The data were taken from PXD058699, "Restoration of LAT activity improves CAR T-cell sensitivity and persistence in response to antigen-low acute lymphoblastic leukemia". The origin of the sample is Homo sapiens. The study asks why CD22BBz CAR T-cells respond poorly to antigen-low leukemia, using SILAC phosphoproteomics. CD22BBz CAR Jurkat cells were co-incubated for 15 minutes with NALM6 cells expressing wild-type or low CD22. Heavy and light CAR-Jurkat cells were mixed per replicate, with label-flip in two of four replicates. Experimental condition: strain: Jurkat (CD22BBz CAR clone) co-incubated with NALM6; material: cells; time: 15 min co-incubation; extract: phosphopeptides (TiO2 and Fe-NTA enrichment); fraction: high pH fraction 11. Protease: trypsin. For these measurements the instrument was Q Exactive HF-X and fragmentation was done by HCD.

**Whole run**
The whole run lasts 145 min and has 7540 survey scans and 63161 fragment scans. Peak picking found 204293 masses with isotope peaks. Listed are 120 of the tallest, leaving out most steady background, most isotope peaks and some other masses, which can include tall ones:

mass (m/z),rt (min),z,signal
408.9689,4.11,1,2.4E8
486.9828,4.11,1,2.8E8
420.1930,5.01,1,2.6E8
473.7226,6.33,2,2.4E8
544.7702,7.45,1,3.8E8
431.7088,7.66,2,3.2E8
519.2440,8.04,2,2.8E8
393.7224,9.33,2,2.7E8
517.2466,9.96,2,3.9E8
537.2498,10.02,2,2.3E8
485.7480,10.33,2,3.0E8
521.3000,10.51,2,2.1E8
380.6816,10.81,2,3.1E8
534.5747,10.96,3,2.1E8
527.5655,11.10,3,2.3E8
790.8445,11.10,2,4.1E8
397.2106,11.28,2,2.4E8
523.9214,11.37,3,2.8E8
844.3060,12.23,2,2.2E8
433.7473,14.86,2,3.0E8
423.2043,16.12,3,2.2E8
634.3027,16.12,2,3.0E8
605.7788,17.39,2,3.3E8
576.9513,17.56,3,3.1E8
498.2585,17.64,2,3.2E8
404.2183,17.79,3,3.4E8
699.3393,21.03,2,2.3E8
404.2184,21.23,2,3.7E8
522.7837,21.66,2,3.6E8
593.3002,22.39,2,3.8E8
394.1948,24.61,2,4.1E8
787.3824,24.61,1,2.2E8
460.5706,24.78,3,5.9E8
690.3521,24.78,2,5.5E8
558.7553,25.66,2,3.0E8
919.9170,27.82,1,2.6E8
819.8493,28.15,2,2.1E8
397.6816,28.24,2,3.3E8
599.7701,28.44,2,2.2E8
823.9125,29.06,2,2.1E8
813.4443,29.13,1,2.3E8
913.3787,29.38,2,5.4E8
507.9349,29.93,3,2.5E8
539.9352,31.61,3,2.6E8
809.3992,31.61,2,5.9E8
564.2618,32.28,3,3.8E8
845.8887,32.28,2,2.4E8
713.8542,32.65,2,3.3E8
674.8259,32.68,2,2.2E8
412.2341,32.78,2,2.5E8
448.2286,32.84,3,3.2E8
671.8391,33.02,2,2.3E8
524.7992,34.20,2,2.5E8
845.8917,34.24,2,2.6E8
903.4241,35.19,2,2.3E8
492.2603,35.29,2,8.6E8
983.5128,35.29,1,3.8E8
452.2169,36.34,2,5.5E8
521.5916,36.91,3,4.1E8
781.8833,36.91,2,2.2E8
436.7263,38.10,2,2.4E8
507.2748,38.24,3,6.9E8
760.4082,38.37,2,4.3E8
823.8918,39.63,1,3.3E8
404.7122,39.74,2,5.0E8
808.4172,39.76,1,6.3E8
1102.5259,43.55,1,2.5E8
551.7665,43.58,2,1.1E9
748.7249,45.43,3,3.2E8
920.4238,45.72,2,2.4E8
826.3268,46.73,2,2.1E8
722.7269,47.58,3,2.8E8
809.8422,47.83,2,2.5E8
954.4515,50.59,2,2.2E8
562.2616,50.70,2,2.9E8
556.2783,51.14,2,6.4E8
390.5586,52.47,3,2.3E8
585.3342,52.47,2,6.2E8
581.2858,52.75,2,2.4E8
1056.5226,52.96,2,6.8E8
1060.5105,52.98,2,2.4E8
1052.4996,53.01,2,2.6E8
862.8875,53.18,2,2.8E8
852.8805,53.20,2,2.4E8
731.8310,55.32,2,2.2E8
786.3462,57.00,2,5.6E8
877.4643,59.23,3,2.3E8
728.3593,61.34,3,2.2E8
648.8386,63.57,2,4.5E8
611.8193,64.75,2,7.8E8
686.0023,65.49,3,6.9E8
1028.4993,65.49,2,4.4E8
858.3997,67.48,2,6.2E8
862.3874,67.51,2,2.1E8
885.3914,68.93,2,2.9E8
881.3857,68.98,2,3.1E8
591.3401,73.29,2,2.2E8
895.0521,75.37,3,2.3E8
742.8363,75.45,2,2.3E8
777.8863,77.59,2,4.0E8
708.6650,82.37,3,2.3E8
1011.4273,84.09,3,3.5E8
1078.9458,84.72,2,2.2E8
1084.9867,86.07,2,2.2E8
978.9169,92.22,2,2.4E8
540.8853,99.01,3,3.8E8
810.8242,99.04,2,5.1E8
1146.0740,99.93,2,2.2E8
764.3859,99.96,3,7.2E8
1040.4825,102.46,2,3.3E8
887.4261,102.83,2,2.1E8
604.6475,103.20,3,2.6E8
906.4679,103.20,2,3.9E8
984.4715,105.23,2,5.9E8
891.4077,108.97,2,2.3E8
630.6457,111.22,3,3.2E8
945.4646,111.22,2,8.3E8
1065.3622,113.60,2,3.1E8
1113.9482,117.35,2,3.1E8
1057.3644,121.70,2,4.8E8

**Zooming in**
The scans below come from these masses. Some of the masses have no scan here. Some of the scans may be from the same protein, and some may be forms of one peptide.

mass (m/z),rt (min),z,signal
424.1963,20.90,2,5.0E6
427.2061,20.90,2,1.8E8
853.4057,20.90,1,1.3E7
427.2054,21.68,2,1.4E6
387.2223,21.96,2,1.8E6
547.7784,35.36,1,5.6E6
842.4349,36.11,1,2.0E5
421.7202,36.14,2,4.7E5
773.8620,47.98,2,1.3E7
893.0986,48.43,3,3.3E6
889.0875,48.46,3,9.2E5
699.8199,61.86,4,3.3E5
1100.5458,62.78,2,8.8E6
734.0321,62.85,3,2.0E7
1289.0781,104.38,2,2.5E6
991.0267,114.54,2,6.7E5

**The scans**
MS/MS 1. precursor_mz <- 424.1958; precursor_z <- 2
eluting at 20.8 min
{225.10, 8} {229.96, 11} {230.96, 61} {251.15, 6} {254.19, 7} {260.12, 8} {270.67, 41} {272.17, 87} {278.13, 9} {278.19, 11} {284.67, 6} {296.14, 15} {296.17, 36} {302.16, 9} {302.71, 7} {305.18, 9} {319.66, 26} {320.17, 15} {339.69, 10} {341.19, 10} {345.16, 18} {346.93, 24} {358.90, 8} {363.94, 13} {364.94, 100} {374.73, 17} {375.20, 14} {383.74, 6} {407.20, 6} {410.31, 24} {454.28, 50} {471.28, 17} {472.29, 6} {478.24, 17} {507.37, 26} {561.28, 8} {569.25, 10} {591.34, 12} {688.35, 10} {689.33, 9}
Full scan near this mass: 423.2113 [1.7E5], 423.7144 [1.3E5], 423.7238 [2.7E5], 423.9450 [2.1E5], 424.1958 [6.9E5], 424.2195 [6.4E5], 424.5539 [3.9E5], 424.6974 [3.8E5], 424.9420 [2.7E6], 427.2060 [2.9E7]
Ions assigned: 272.17 [y2] | 345.16 [y5^2+] | 296.14 [b3] | 341.19 [y3-98] | 454.28 [y4-98] | 591.34 [y5-98] | 296.17 [y5-98^2+] | 339.69 [y6-98^2+] | 278.13 [b3-18] | 478.24 [b5-98] | 375.20 [p-98^2+]
Suggested sequence: ASHLS[+79.9663]PR (weak); ASHIS[+79.9663]PR (weak)
Leucine and isoleucine cannot be told apart here.

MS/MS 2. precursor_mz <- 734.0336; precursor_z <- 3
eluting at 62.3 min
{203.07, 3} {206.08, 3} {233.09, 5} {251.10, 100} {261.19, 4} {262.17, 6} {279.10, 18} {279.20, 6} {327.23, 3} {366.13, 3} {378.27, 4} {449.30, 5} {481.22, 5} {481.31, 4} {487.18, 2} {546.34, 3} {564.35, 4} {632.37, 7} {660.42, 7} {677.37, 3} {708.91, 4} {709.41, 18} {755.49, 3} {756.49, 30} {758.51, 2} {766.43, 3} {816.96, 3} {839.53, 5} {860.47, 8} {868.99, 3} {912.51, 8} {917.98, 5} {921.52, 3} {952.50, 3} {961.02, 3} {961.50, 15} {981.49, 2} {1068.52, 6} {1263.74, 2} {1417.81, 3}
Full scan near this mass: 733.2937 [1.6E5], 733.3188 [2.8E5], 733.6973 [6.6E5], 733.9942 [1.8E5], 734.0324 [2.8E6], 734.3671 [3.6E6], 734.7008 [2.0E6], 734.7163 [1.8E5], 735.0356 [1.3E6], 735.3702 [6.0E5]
Ions assigned: 279.20 [y2] | 378.27 [y3] | 449.30 [y4] | 756.49 [y7] | 1263.74 [y11] | 632.37 [y11^2+] | 1417.81 [y13] | 709.41 [y13^2+] | 766.43 [y14^2+] | 816.96 [y15^2+] | 860.47 [y16^2+] | 917.98 [y17^2+] | 961.50 [y18^2+] | 279.10 [b2] | 366.13 [b3] | 261.19 [y2-18] | 262.17 [y2-17] | 839.53 [y8-98] | 660.42 [y13-98^2+] | 868.99 [y17-98^2+] | 912.51 [y18-98^2+] | 952.50 [y18-18^2+] | 251.10 [a2] | 203.07 [int SD] | 327.23 [int PPK[+4.0251]] | 481.31 [int PGPPK[+4.0251]]
Suggested sequence: DYSDSTNPGPPK[+4.0251]T[+79.9663]PPIAVQK[+4.0251] (very strong)

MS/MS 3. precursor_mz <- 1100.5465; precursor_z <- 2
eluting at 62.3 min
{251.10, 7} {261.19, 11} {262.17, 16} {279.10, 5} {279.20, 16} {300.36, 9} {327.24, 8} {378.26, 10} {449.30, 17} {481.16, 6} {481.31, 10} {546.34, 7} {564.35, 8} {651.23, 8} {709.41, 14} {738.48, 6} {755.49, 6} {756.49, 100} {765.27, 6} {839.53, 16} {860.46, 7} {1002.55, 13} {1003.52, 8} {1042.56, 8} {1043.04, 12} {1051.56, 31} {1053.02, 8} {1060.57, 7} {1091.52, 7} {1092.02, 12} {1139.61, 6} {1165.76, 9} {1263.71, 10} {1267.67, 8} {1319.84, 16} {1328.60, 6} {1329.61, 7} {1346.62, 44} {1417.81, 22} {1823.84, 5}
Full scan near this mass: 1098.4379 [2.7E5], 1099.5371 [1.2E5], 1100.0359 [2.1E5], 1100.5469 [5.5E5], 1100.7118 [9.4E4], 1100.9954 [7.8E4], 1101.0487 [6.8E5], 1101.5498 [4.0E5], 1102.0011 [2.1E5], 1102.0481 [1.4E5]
Same neutral mass as scan 2, at another charge and at about the same time. Shared peaks include scan 2's y2, y3, y4, y7, y11, y13, y13^2+ and y16^2+.
Ions assigned: 279.20 [y2] | 378.26 [y3] | 449.30 [y4] | 756.49 [y7] | 1263.71 [y11] | 1417.81 [y13] | 709.41 [y13^2+] | 860.46 [y16^2+] | 1043.04 [y19^2+] | 279.10 [b2] | 481.16 [b4] | 261.19 [y2-18] | 262.17 [y2-17] | 839.53 [y8-98] | 1165.76 [y11-98] | 1319.84 [y13-98] | 651.23 [b6-18] | 765.27 [b7-18] | 1346.62 [b13-98] | 251.10 [a2] | 1051.56 [p-98^2+] | 1092.02 [p-17^2+] | 327.24 [int PPK[+4.0251]] | 481.31 [int PGPPK[+4.0251]]
Suggested sequence: DYSDSTNPGPPK[+4.0251]T[+79.9663]PPIAVQK[+4.0251] (very strong)

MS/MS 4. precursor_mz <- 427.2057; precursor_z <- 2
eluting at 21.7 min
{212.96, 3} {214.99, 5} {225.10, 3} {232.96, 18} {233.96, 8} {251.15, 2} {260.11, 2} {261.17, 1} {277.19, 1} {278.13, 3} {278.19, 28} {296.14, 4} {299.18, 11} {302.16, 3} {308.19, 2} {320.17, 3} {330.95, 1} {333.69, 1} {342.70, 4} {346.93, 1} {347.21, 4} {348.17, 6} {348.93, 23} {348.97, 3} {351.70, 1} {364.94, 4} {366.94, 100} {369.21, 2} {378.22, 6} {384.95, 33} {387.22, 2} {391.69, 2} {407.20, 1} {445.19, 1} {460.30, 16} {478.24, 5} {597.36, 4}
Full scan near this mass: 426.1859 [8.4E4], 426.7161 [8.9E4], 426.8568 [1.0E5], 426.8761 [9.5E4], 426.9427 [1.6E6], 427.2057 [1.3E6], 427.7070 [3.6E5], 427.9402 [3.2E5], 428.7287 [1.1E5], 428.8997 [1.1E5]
Ions assigned: 278.19 [y2] | 445.19 [y3] | 348.17 [y5^2+] | 391.69 [y6^2+] | 296.14 [b3] | 261.17 [y2-17] | 347.21 [y3-98] | 460.30 [y4-98] | 597.36 [y5-98] | 299.18 [y5-98^2+] | 342.70 [y6-98^2+] | 278.13 [b3-18] | 478.24 [b5-98] | 378.22 [p-98^2+]
Suggested sequence: ASHLS[+79.9663]PR[+6.0201] (strong); ASHIS[+79.9663]PR[+6.0201] (very weak)
Leucine and isoleucine cannot be told apart here.

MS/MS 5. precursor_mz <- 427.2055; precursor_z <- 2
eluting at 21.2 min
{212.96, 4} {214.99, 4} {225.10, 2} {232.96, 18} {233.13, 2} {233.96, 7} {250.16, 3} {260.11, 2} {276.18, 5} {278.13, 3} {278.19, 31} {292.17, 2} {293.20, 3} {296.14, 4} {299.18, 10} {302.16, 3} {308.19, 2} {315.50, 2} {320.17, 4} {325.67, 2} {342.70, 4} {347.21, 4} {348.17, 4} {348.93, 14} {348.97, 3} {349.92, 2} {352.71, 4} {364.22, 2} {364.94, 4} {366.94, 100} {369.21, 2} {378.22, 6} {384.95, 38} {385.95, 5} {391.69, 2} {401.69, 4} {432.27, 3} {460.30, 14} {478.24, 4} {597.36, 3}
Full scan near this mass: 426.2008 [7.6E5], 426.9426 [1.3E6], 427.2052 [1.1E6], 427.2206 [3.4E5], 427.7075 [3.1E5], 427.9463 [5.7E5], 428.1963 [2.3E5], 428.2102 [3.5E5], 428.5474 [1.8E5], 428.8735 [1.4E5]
The same precursor as scan 4 and at about the same time. Shared peaks include scan 4's b3, y2, y5^2+ and y6^2+.
Ions assigned: 278.19 [y2] | 348.17 [y5^2+] | 391.69 [y6^2+] | 296.14 [b3] | 347.21 [y3-98] | 460.30 [y4-98] | 597.36 [y5-98] | 299.18 [y5-98^2+] | 342.70 [y6-98^2+] | 278.13 [b3-18] | 478.24 [b5-98] | 378.22 [p-98^2+]
Suggested sequence: ASHLS[+79.9663]PR[+6.0201] (strong); ASHIS[+79.9663]PR[+6.0201] (very weak)
Leucine and isoleucine cannot be told apart here.

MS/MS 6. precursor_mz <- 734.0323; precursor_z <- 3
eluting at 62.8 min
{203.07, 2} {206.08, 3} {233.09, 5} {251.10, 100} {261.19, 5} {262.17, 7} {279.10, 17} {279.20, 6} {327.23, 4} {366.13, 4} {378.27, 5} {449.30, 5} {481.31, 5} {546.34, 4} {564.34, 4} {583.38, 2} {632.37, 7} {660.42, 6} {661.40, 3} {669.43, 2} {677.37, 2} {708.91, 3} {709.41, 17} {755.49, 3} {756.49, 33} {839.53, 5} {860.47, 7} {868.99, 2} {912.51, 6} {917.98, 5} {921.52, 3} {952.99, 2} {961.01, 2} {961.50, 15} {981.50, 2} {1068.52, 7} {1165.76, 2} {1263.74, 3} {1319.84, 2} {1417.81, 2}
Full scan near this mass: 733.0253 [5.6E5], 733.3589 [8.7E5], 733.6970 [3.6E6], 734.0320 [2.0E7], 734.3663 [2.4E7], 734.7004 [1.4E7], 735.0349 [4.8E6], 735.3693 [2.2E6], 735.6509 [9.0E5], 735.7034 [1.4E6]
The same neutral mass as scan 3, in a different charge state and at about the same time. Shared peaks include scan 3's y2, y3, y4, y7, y11, y13, y13^2+ and y16^2+.
Ions assigned: 279.20 [y2] | 378.27 [y3] | 449.30 [y4] | 756.49 [y7] | 1263.74 [y11] | 632.37 [y11^2+] | 1417.81 [y13] | 709.41 [y13^2+] | 860.47 [y16^2+] | 917.98 [y17^2+] | 961.50 [y18^2+] | 279.10 [b2] | 366.13 [b3] | 261.19 [y2-18] | 262.17 [y2-17] | 839.53 [y8-98] | 1165.76 [y11-98] | 583.38 [y11-98^2+] | 1319.84 [y13-98] | 660.42 [y13-98^2+] | 868.99 [y17-98^2+] | 912.51 [y18-98^2+] | 952.99 [y18-17^2+] | 251.10 [a2] | 203.07 [int SD] | 327.23 [int PPK[+4.0251]] | 481.31 [int PGPPK[+4.0251]]
Suggested sequence: DYSDSTNPGPPK[+4.0251]T[+79.9663]PPIAVQK[+4.0251] (very strong)

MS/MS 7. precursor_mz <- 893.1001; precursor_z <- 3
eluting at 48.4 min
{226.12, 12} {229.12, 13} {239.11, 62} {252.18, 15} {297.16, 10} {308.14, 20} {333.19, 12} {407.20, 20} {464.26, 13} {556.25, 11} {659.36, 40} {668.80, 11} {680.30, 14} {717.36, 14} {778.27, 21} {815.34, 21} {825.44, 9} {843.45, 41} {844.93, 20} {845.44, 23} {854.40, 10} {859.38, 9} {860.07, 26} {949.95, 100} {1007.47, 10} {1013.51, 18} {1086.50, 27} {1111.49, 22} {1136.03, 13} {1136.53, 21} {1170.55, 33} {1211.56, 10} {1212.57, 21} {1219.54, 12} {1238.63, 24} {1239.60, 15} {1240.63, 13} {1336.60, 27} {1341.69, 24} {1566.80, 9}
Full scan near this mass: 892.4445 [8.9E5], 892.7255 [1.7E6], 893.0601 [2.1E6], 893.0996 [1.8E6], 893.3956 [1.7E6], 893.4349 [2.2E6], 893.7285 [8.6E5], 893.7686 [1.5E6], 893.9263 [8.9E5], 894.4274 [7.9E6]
Ions assigned: 252.18 [y2] | 464.26 [y4] | 815.34 [y7] | 1111.49 [y10] | 556.25 [y10^2+] | 1336.60 [y13] | 668.80 [y13^2+] | 860.07 [y27^3+] | 659.36 [b7] | 843.45 [b9] | 1240.63 [b14] | 1341.69 [b15] | 1566.80 [b18] | 717.36 [y7-98] | 1013.51 [y10-98] | 1238.63 [y13-98] | 825.44 [b9-18] | 226.12 [int GAP] | 297.16 [int PAQ]
Suggested sequence: VR[+6.0201]GGAPDPSPGATATPGAPAQPSS[+79.9663]PDAR[+6.0201] (moderate); VR[+6.0201]GGAPDPSPGATATPGAPAQPS[+79.9663]SPDAR[+6.0201] (very weak)
Localization is not certain.

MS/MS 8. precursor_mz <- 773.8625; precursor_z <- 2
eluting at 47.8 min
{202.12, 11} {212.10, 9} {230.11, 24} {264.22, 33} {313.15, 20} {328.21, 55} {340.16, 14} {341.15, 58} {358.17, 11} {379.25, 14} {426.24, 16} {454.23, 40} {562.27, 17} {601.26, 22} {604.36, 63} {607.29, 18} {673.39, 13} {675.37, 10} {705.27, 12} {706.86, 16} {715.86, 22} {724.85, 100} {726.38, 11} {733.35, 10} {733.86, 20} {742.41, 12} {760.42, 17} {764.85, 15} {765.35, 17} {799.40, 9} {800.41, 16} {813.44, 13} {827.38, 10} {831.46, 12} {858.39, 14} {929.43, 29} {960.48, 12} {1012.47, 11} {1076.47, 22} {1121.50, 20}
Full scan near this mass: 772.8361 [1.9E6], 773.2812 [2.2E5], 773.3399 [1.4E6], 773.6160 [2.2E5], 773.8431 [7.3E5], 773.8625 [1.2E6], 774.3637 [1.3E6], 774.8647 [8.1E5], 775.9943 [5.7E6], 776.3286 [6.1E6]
Ions assigned: 264.22 [y2] | 379.25 [y3] | 604.36 [y5] | 858.39 [y7] | 929.43 [y8] | 1076.47 [y9] | 230.11 [b2] | 358.17 [b4] | 760.42 [y7-98] | 831.46 [y8-98] | 1012.47 [y9-64] | 212.10 [b2-18] | 340.16 [b4-18] | 341.15 [b4-17] | 454.23 [b5-17] | 601.26 [b6-17] | 202.12 [a2] | 765.35 [p-17^2+]
Suggested sequence: QTGALM[+15.9949]ASS[+79.9663]PQDIK[+4.0251] (strong)

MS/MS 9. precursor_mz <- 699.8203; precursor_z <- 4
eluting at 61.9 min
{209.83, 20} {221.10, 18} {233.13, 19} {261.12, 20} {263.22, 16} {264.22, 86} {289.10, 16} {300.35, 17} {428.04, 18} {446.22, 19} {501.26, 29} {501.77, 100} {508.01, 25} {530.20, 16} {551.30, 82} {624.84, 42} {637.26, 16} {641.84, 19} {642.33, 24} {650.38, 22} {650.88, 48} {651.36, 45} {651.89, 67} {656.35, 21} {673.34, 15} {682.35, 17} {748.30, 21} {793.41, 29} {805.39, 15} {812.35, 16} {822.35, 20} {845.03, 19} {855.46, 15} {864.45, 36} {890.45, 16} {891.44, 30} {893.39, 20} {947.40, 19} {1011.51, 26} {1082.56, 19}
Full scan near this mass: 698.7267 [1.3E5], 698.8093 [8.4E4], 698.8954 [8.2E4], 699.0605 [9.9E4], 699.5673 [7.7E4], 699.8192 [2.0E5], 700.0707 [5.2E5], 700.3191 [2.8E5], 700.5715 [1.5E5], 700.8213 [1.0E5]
Ions assigned: 264.22 [y2] | 656.35 [y5] | 793.41 [y6] | 864.45 [y7] | 1011.51 [y8] | 1082.56 [y9] | 637.26 [b5] | 822.35 [b13^2+] | 893.39 [b15^2+] | 845.03 [b21^3+] | 805.39 [y14-17^2+] | 221.10 [b2-98] | 289.10 [int C[+57.0215]GA] | 530.20 [int HNYD]
Suggested sequence: HT[+79.9663]GEK[+4.0251]PYLC[+57.0215]QQC[+57.0215]GAAFAHNYDLK[+4.0251] (moderate); HTGEK[+4.0251]PY[+79.9663]LC[+57.0215]QQC[+57.0215]GAAFAHNYDLK[+4.0251] (very weak)
Localization is not certain.

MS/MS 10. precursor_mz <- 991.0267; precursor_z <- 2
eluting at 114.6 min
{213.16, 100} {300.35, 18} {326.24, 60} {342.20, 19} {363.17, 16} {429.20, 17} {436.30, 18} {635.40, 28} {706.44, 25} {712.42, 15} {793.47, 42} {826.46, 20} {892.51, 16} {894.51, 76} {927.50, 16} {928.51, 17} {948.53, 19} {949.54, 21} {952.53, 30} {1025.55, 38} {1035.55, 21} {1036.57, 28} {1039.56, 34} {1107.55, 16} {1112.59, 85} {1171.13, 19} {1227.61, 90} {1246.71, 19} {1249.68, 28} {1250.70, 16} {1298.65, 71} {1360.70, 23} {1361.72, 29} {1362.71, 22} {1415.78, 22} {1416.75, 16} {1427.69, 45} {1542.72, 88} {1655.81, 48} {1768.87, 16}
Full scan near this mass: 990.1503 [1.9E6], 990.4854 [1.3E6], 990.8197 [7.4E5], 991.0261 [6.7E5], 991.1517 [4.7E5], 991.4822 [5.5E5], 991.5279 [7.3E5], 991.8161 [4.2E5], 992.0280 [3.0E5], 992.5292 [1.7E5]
Ions assigned: 436.30 [y4] | 635.40 [y6] | 706.44 [y7] | 793.47 [y8] | 894.51 [y9] | 1025.55 [y10] | 1112.59 [y11] | 1227.61 [y12] | 1298.65 [y13] | 1427.69 [y14] | 1542.72 [y15] | 1655.81 [y16] | 213.16 [b2] | 326.24 [b3] | 342.20 [int ILD] | 429.20 [int LDEA]
Suggested sequence: IVILDEADSMTSAAQAALR[+6.0201] (very strong)

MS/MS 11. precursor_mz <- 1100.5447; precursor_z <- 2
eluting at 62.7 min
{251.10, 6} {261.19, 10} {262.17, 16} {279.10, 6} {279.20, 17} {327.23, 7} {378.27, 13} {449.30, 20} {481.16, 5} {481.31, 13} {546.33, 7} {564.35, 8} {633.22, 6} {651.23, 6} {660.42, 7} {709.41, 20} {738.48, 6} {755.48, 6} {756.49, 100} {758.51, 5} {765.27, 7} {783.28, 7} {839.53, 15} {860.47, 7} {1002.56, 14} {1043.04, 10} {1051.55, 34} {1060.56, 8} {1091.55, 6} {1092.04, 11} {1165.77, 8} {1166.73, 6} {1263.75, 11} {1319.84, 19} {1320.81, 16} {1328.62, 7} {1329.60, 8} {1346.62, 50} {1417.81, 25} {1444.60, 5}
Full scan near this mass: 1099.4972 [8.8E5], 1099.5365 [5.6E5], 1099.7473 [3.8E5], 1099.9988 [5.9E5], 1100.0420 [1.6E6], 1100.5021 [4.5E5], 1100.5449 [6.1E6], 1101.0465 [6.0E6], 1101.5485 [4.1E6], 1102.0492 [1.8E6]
The same neutral mass as scan 6, at another charge and at about the same time. Shared peaks include that scan's b2, y2, y3, y4, y7, y13, y13^2+ and y16^2+.
Ions assigned: 279.20 [y2] | 378.27 [y3] | 449.30 [y4] | 756.49 [y7] | 1417.81 [y13] | 709.41 [y13^2+] | 860.47 [y16^2+] | 1043.04 [y19^2+] | 279.10 [b2] | 481.16 [b4] | 783.28 [b7] | 1444.60 [b13] | 261.19 [y2-18] | 262.17 [y2-17] | 839.53 [y8-98] | 1165.77 [y11-98] | 1319.84 [y13-98] | 660.42 [y13-98^2+] | 651.23 [b6-18] | 765.27 [b7-18] | 1346.62 [b13-98] | 251.10 [a2] | 1051.55 [p-98^2+] | 1091.55 [p-18^2+] | 1092.04 [p-17^2+] | 327.23 [int PPK[+4.0251]] | 481.31 [int PGPPK[+4.0251]]
Suggested sequence: DYSDSTNPGPPK[+4.0251]T[+79.9663]PPIAVQK[+4.0251] (very strong)

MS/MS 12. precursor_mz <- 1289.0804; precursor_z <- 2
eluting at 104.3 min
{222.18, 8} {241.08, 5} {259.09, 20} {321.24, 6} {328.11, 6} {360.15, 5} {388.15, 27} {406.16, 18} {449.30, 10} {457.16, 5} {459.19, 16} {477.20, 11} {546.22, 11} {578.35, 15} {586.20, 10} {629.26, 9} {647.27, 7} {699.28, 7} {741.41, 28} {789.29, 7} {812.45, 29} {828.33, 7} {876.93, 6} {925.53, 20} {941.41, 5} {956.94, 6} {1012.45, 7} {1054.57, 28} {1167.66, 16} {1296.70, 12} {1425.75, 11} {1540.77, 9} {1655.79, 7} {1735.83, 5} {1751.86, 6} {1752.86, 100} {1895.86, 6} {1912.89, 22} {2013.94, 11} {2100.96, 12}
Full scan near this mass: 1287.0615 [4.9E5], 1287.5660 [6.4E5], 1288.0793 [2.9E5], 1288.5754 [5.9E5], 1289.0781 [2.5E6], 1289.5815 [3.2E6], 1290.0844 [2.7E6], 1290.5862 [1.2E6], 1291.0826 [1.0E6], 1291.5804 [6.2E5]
Ions assigned: 222.18 [y2] | 321.24 [y3] | 449.30 [y4] | 578.35 [y5] | 741.41 [y6] | 812.45 [y7] | 925.53 [y8] | 1054.57 [y9] | 1167.66 [y10] | 1296.70 [y11] | 1425.75 [y12] | 1540.77 [y13] | 1655.79 [y14] | 1752.86 [y15] | 876.93 [y15^2+] | 1912.89 [y16] | 956.94 [y16^2+] | 2013.94 [y17] | 2100.96 [y18] | 259.09 [b2] | 406.16 [b3] | 477.20 [b4] | 1735.83 [y15-17] | 1895.86 [y16-17] | 241.08 [b2-18] | 388.15 [b3-18] | 459.19 [b4-18] | 546.22 [b5-18] | 647.27 [b6-18] | 328.11 [int PDD] | 457.16 [int PDDE] | 586.20 [int PDDEE] | 699.28 [int PDDEEI]
Suggested sequence: EEFASTC[+57.0215]PDDEEIELAYEQVAK[+4.0251] (very strong)

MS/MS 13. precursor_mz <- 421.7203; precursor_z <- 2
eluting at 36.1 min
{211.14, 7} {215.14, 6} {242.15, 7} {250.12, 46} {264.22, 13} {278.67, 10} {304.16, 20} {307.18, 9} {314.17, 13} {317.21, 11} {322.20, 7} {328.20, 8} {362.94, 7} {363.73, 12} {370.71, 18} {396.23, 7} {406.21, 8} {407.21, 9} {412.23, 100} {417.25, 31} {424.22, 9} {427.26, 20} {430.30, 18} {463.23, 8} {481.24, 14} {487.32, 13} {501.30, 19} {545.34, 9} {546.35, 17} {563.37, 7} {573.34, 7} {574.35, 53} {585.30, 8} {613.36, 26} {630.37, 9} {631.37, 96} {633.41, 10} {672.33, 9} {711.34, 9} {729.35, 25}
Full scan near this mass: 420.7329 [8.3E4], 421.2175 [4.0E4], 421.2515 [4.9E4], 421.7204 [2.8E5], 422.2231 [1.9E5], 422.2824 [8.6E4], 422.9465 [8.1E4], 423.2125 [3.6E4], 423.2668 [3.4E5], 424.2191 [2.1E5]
Ions assigned: 264.22 [y2] | 585.30 [y5] | 672.33 [y6] | 729.35 [y7] | 430.30 [y4-98] | 487.32 [y5-98] | 574.35 [y6-98] | 631.37 [y7-98] | 711.34 [y7-18] | 481.24 [b6-98]
Suggested sequence: LGSGPS[+79.9663]IK[+4.0251] (very strong)

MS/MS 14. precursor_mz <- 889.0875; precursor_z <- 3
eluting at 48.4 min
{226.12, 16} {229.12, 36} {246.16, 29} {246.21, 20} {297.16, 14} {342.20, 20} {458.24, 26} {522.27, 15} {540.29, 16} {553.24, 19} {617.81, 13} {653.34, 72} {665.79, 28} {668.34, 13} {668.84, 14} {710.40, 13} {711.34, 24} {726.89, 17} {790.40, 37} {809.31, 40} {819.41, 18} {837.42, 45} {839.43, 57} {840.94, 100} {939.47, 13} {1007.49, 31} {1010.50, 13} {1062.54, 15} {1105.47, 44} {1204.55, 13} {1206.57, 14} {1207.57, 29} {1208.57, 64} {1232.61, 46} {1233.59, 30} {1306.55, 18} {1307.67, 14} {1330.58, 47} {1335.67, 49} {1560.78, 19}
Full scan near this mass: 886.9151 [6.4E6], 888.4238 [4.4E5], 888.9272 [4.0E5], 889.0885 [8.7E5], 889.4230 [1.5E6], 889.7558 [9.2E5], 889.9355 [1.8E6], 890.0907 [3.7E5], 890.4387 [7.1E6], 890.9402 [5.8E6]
Ions assigned: 246.16 [y2] | 458.24 [y4] | 1105.47 [y10] | 553.24 [y10^2+] | 1330.58 [y13] | 665.79 [y13^2+] | 653.34 [b7] | 837.42 [b9] | 1062.54 [b12] | 617.81 [b14^2+] | 1335.67 [b15] | 668.34 [b15^2+] | 1560.78 [b18] | 711.34 [y7-98] | 1007.49 [y10-98] | 1232.61 [y13-98] | 819.41 [b9-18] | 1307.67 [a15] | 226.12 [int QP] | 297.16 [int PAQ] | 522.27 [int PGAPAQ] | 668.84 [b15^2+ isotope]
Suggested sequence: VRGGAPDPSPGATATPGAPAQPSS[+79.9663]PDAR (moderate); VRGGAPDPSPGATATPGAPAQPS[+79.9663]SPDAR (very weak)
Localization is not certain.

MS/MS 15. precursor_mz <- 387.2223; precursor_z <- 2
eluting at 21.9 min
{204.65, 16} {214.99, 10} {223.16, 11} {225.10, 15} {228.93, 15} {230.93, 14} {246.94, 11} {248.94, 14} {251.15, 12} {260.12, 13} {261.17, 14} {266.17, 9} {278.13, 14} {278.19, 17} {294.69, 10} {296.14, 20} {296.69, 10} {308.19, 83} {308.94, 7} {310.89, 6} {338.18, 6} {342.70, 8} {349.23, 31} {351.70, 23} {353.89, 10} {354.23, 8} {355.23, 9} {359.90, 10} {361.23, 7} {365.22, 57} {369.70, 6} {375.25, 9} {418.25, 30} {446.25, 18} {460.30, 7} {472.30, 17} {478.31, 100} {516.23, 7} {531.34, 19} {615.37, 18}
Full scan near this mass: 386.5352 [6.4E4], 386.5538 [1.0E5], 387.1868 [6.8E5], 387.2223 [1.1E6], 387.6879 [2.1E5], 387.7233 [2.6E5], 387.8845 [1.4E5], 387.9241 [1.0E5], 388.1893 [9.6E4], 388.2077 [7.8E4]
Compared with scan 5, this peptide measures about 79.97 Da lighter. Recurring here: scan 5's b3 and y2. Moved by the same mass, divided by the ion's charge: that scan's y5^2+ to 308.19, y6^2+ to 351.70.
Ions assigned: 278.19 [y2] | 365.22 [y3] | 478.31 [y4] | 615.37 [y5] | 308.19 [y5^2+] | 351.70 [y6^2+] | 296.14 [b3] | 261.17 [y2-17] | 460.30 [y4-18] | 342.70 [y6-18^2+] | 278.13 [b3-18] | 223.16 [int HL-28] | 225.10 [int SH] | 251.15 [int HL] | 338.18 [int SHL]
Suggested sequence: ASHLSPR[+6.0201] (strong); ASHISPR[+6.0201] (very weak)
Leucine and isoleucine cannot be told apart here.

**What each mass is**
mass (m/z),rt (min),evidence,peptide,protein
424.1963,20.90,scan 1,ASHLS[+79.9663]PR (I or L uncertain),DNTT (or a close relative)
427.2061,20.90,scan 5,ASHLS[+79.9663]PR[+6.0201],DNTT (or a close relative)
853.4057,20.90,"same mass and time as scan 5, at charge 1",ASHLS[+79.9663]PR[+6.0201],DNTT (or a close relative)
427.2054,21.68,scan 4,ASHLS[+79.9663]PR[+6.0201],DNTT (or a close relative)
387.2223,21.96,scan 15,ASHLSPR[+6.0201],DNTT (or a close relative)
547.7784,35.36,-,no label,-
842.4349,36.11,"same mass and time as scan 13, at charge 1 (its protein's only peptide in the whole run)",LGSGPS[+79.9663]IK[+4.0251],PTTG1 (or a close relative) (rests on one peptide)
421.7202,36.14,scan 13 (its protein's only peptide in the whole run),LGSGPS[+79.9663]IK[+4.0251],PTTG1 (or a close relative) (rests on one peptide)
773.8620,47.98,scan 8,QTGALM[+15.9949]ASS[+79.9663]PQDIK[+4.0251],DNTT
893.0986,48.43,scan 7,VR[+6.0201]GGAPDPSPGATATPGAPAQPSS[+79.9663]PDAR[+6.0201] (site uncertain),ZBTB7A
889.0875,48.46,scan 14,VRGGAPDPSPGATATPGAPAQPSS[+79.9663]PDAR (site uncertain),ZBTB7A
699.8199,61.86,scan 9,HT[+79.9663]GEK[+4.0251]PYLC[+57.0215]QQC[+57.0215]GAAFAHNYDLK[+4.0251] (site uncertain),ZBTB7A
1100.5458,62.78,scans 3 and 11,DYSDSTNPGPPK[+4.0251]T[+79.9663]PPIAVQK[+4.0251],DNTT
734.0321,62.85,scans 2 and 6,DYSDSTNPGPPK[+4.0251]T[+79.9663]PPIAVQK[+4.0251],DNTT
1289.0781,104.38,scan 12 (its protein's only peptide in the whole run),EEFASTC[+57.0215]PDDEEIELAYEQVAK[+4.0251],CLIC1 (rests on one peptide)
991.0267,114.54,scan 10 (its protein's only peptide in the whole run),IVILDEADSMTSAAQAALR[+6.0201],RFC4 (rests on one peptide)

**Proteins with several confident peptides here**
- Scans 1, 2, 3, 4, 5, 6, 8, 11 and 15: 3 peptides of DNA nucleotidylexotransferase (DNTT, P04053). These scans cover residues 6-12, 18-31 and 130-149 of its 509 residues. 1 of the peptides could also come from a close relative.
- Scans 7, 9 and 14: 2 peptides of Zinc finger and BTB domain-containing protein 7A (ZBTB7A, O95365). These scans cover residues 432-454 and 503-530 of its 584 residues.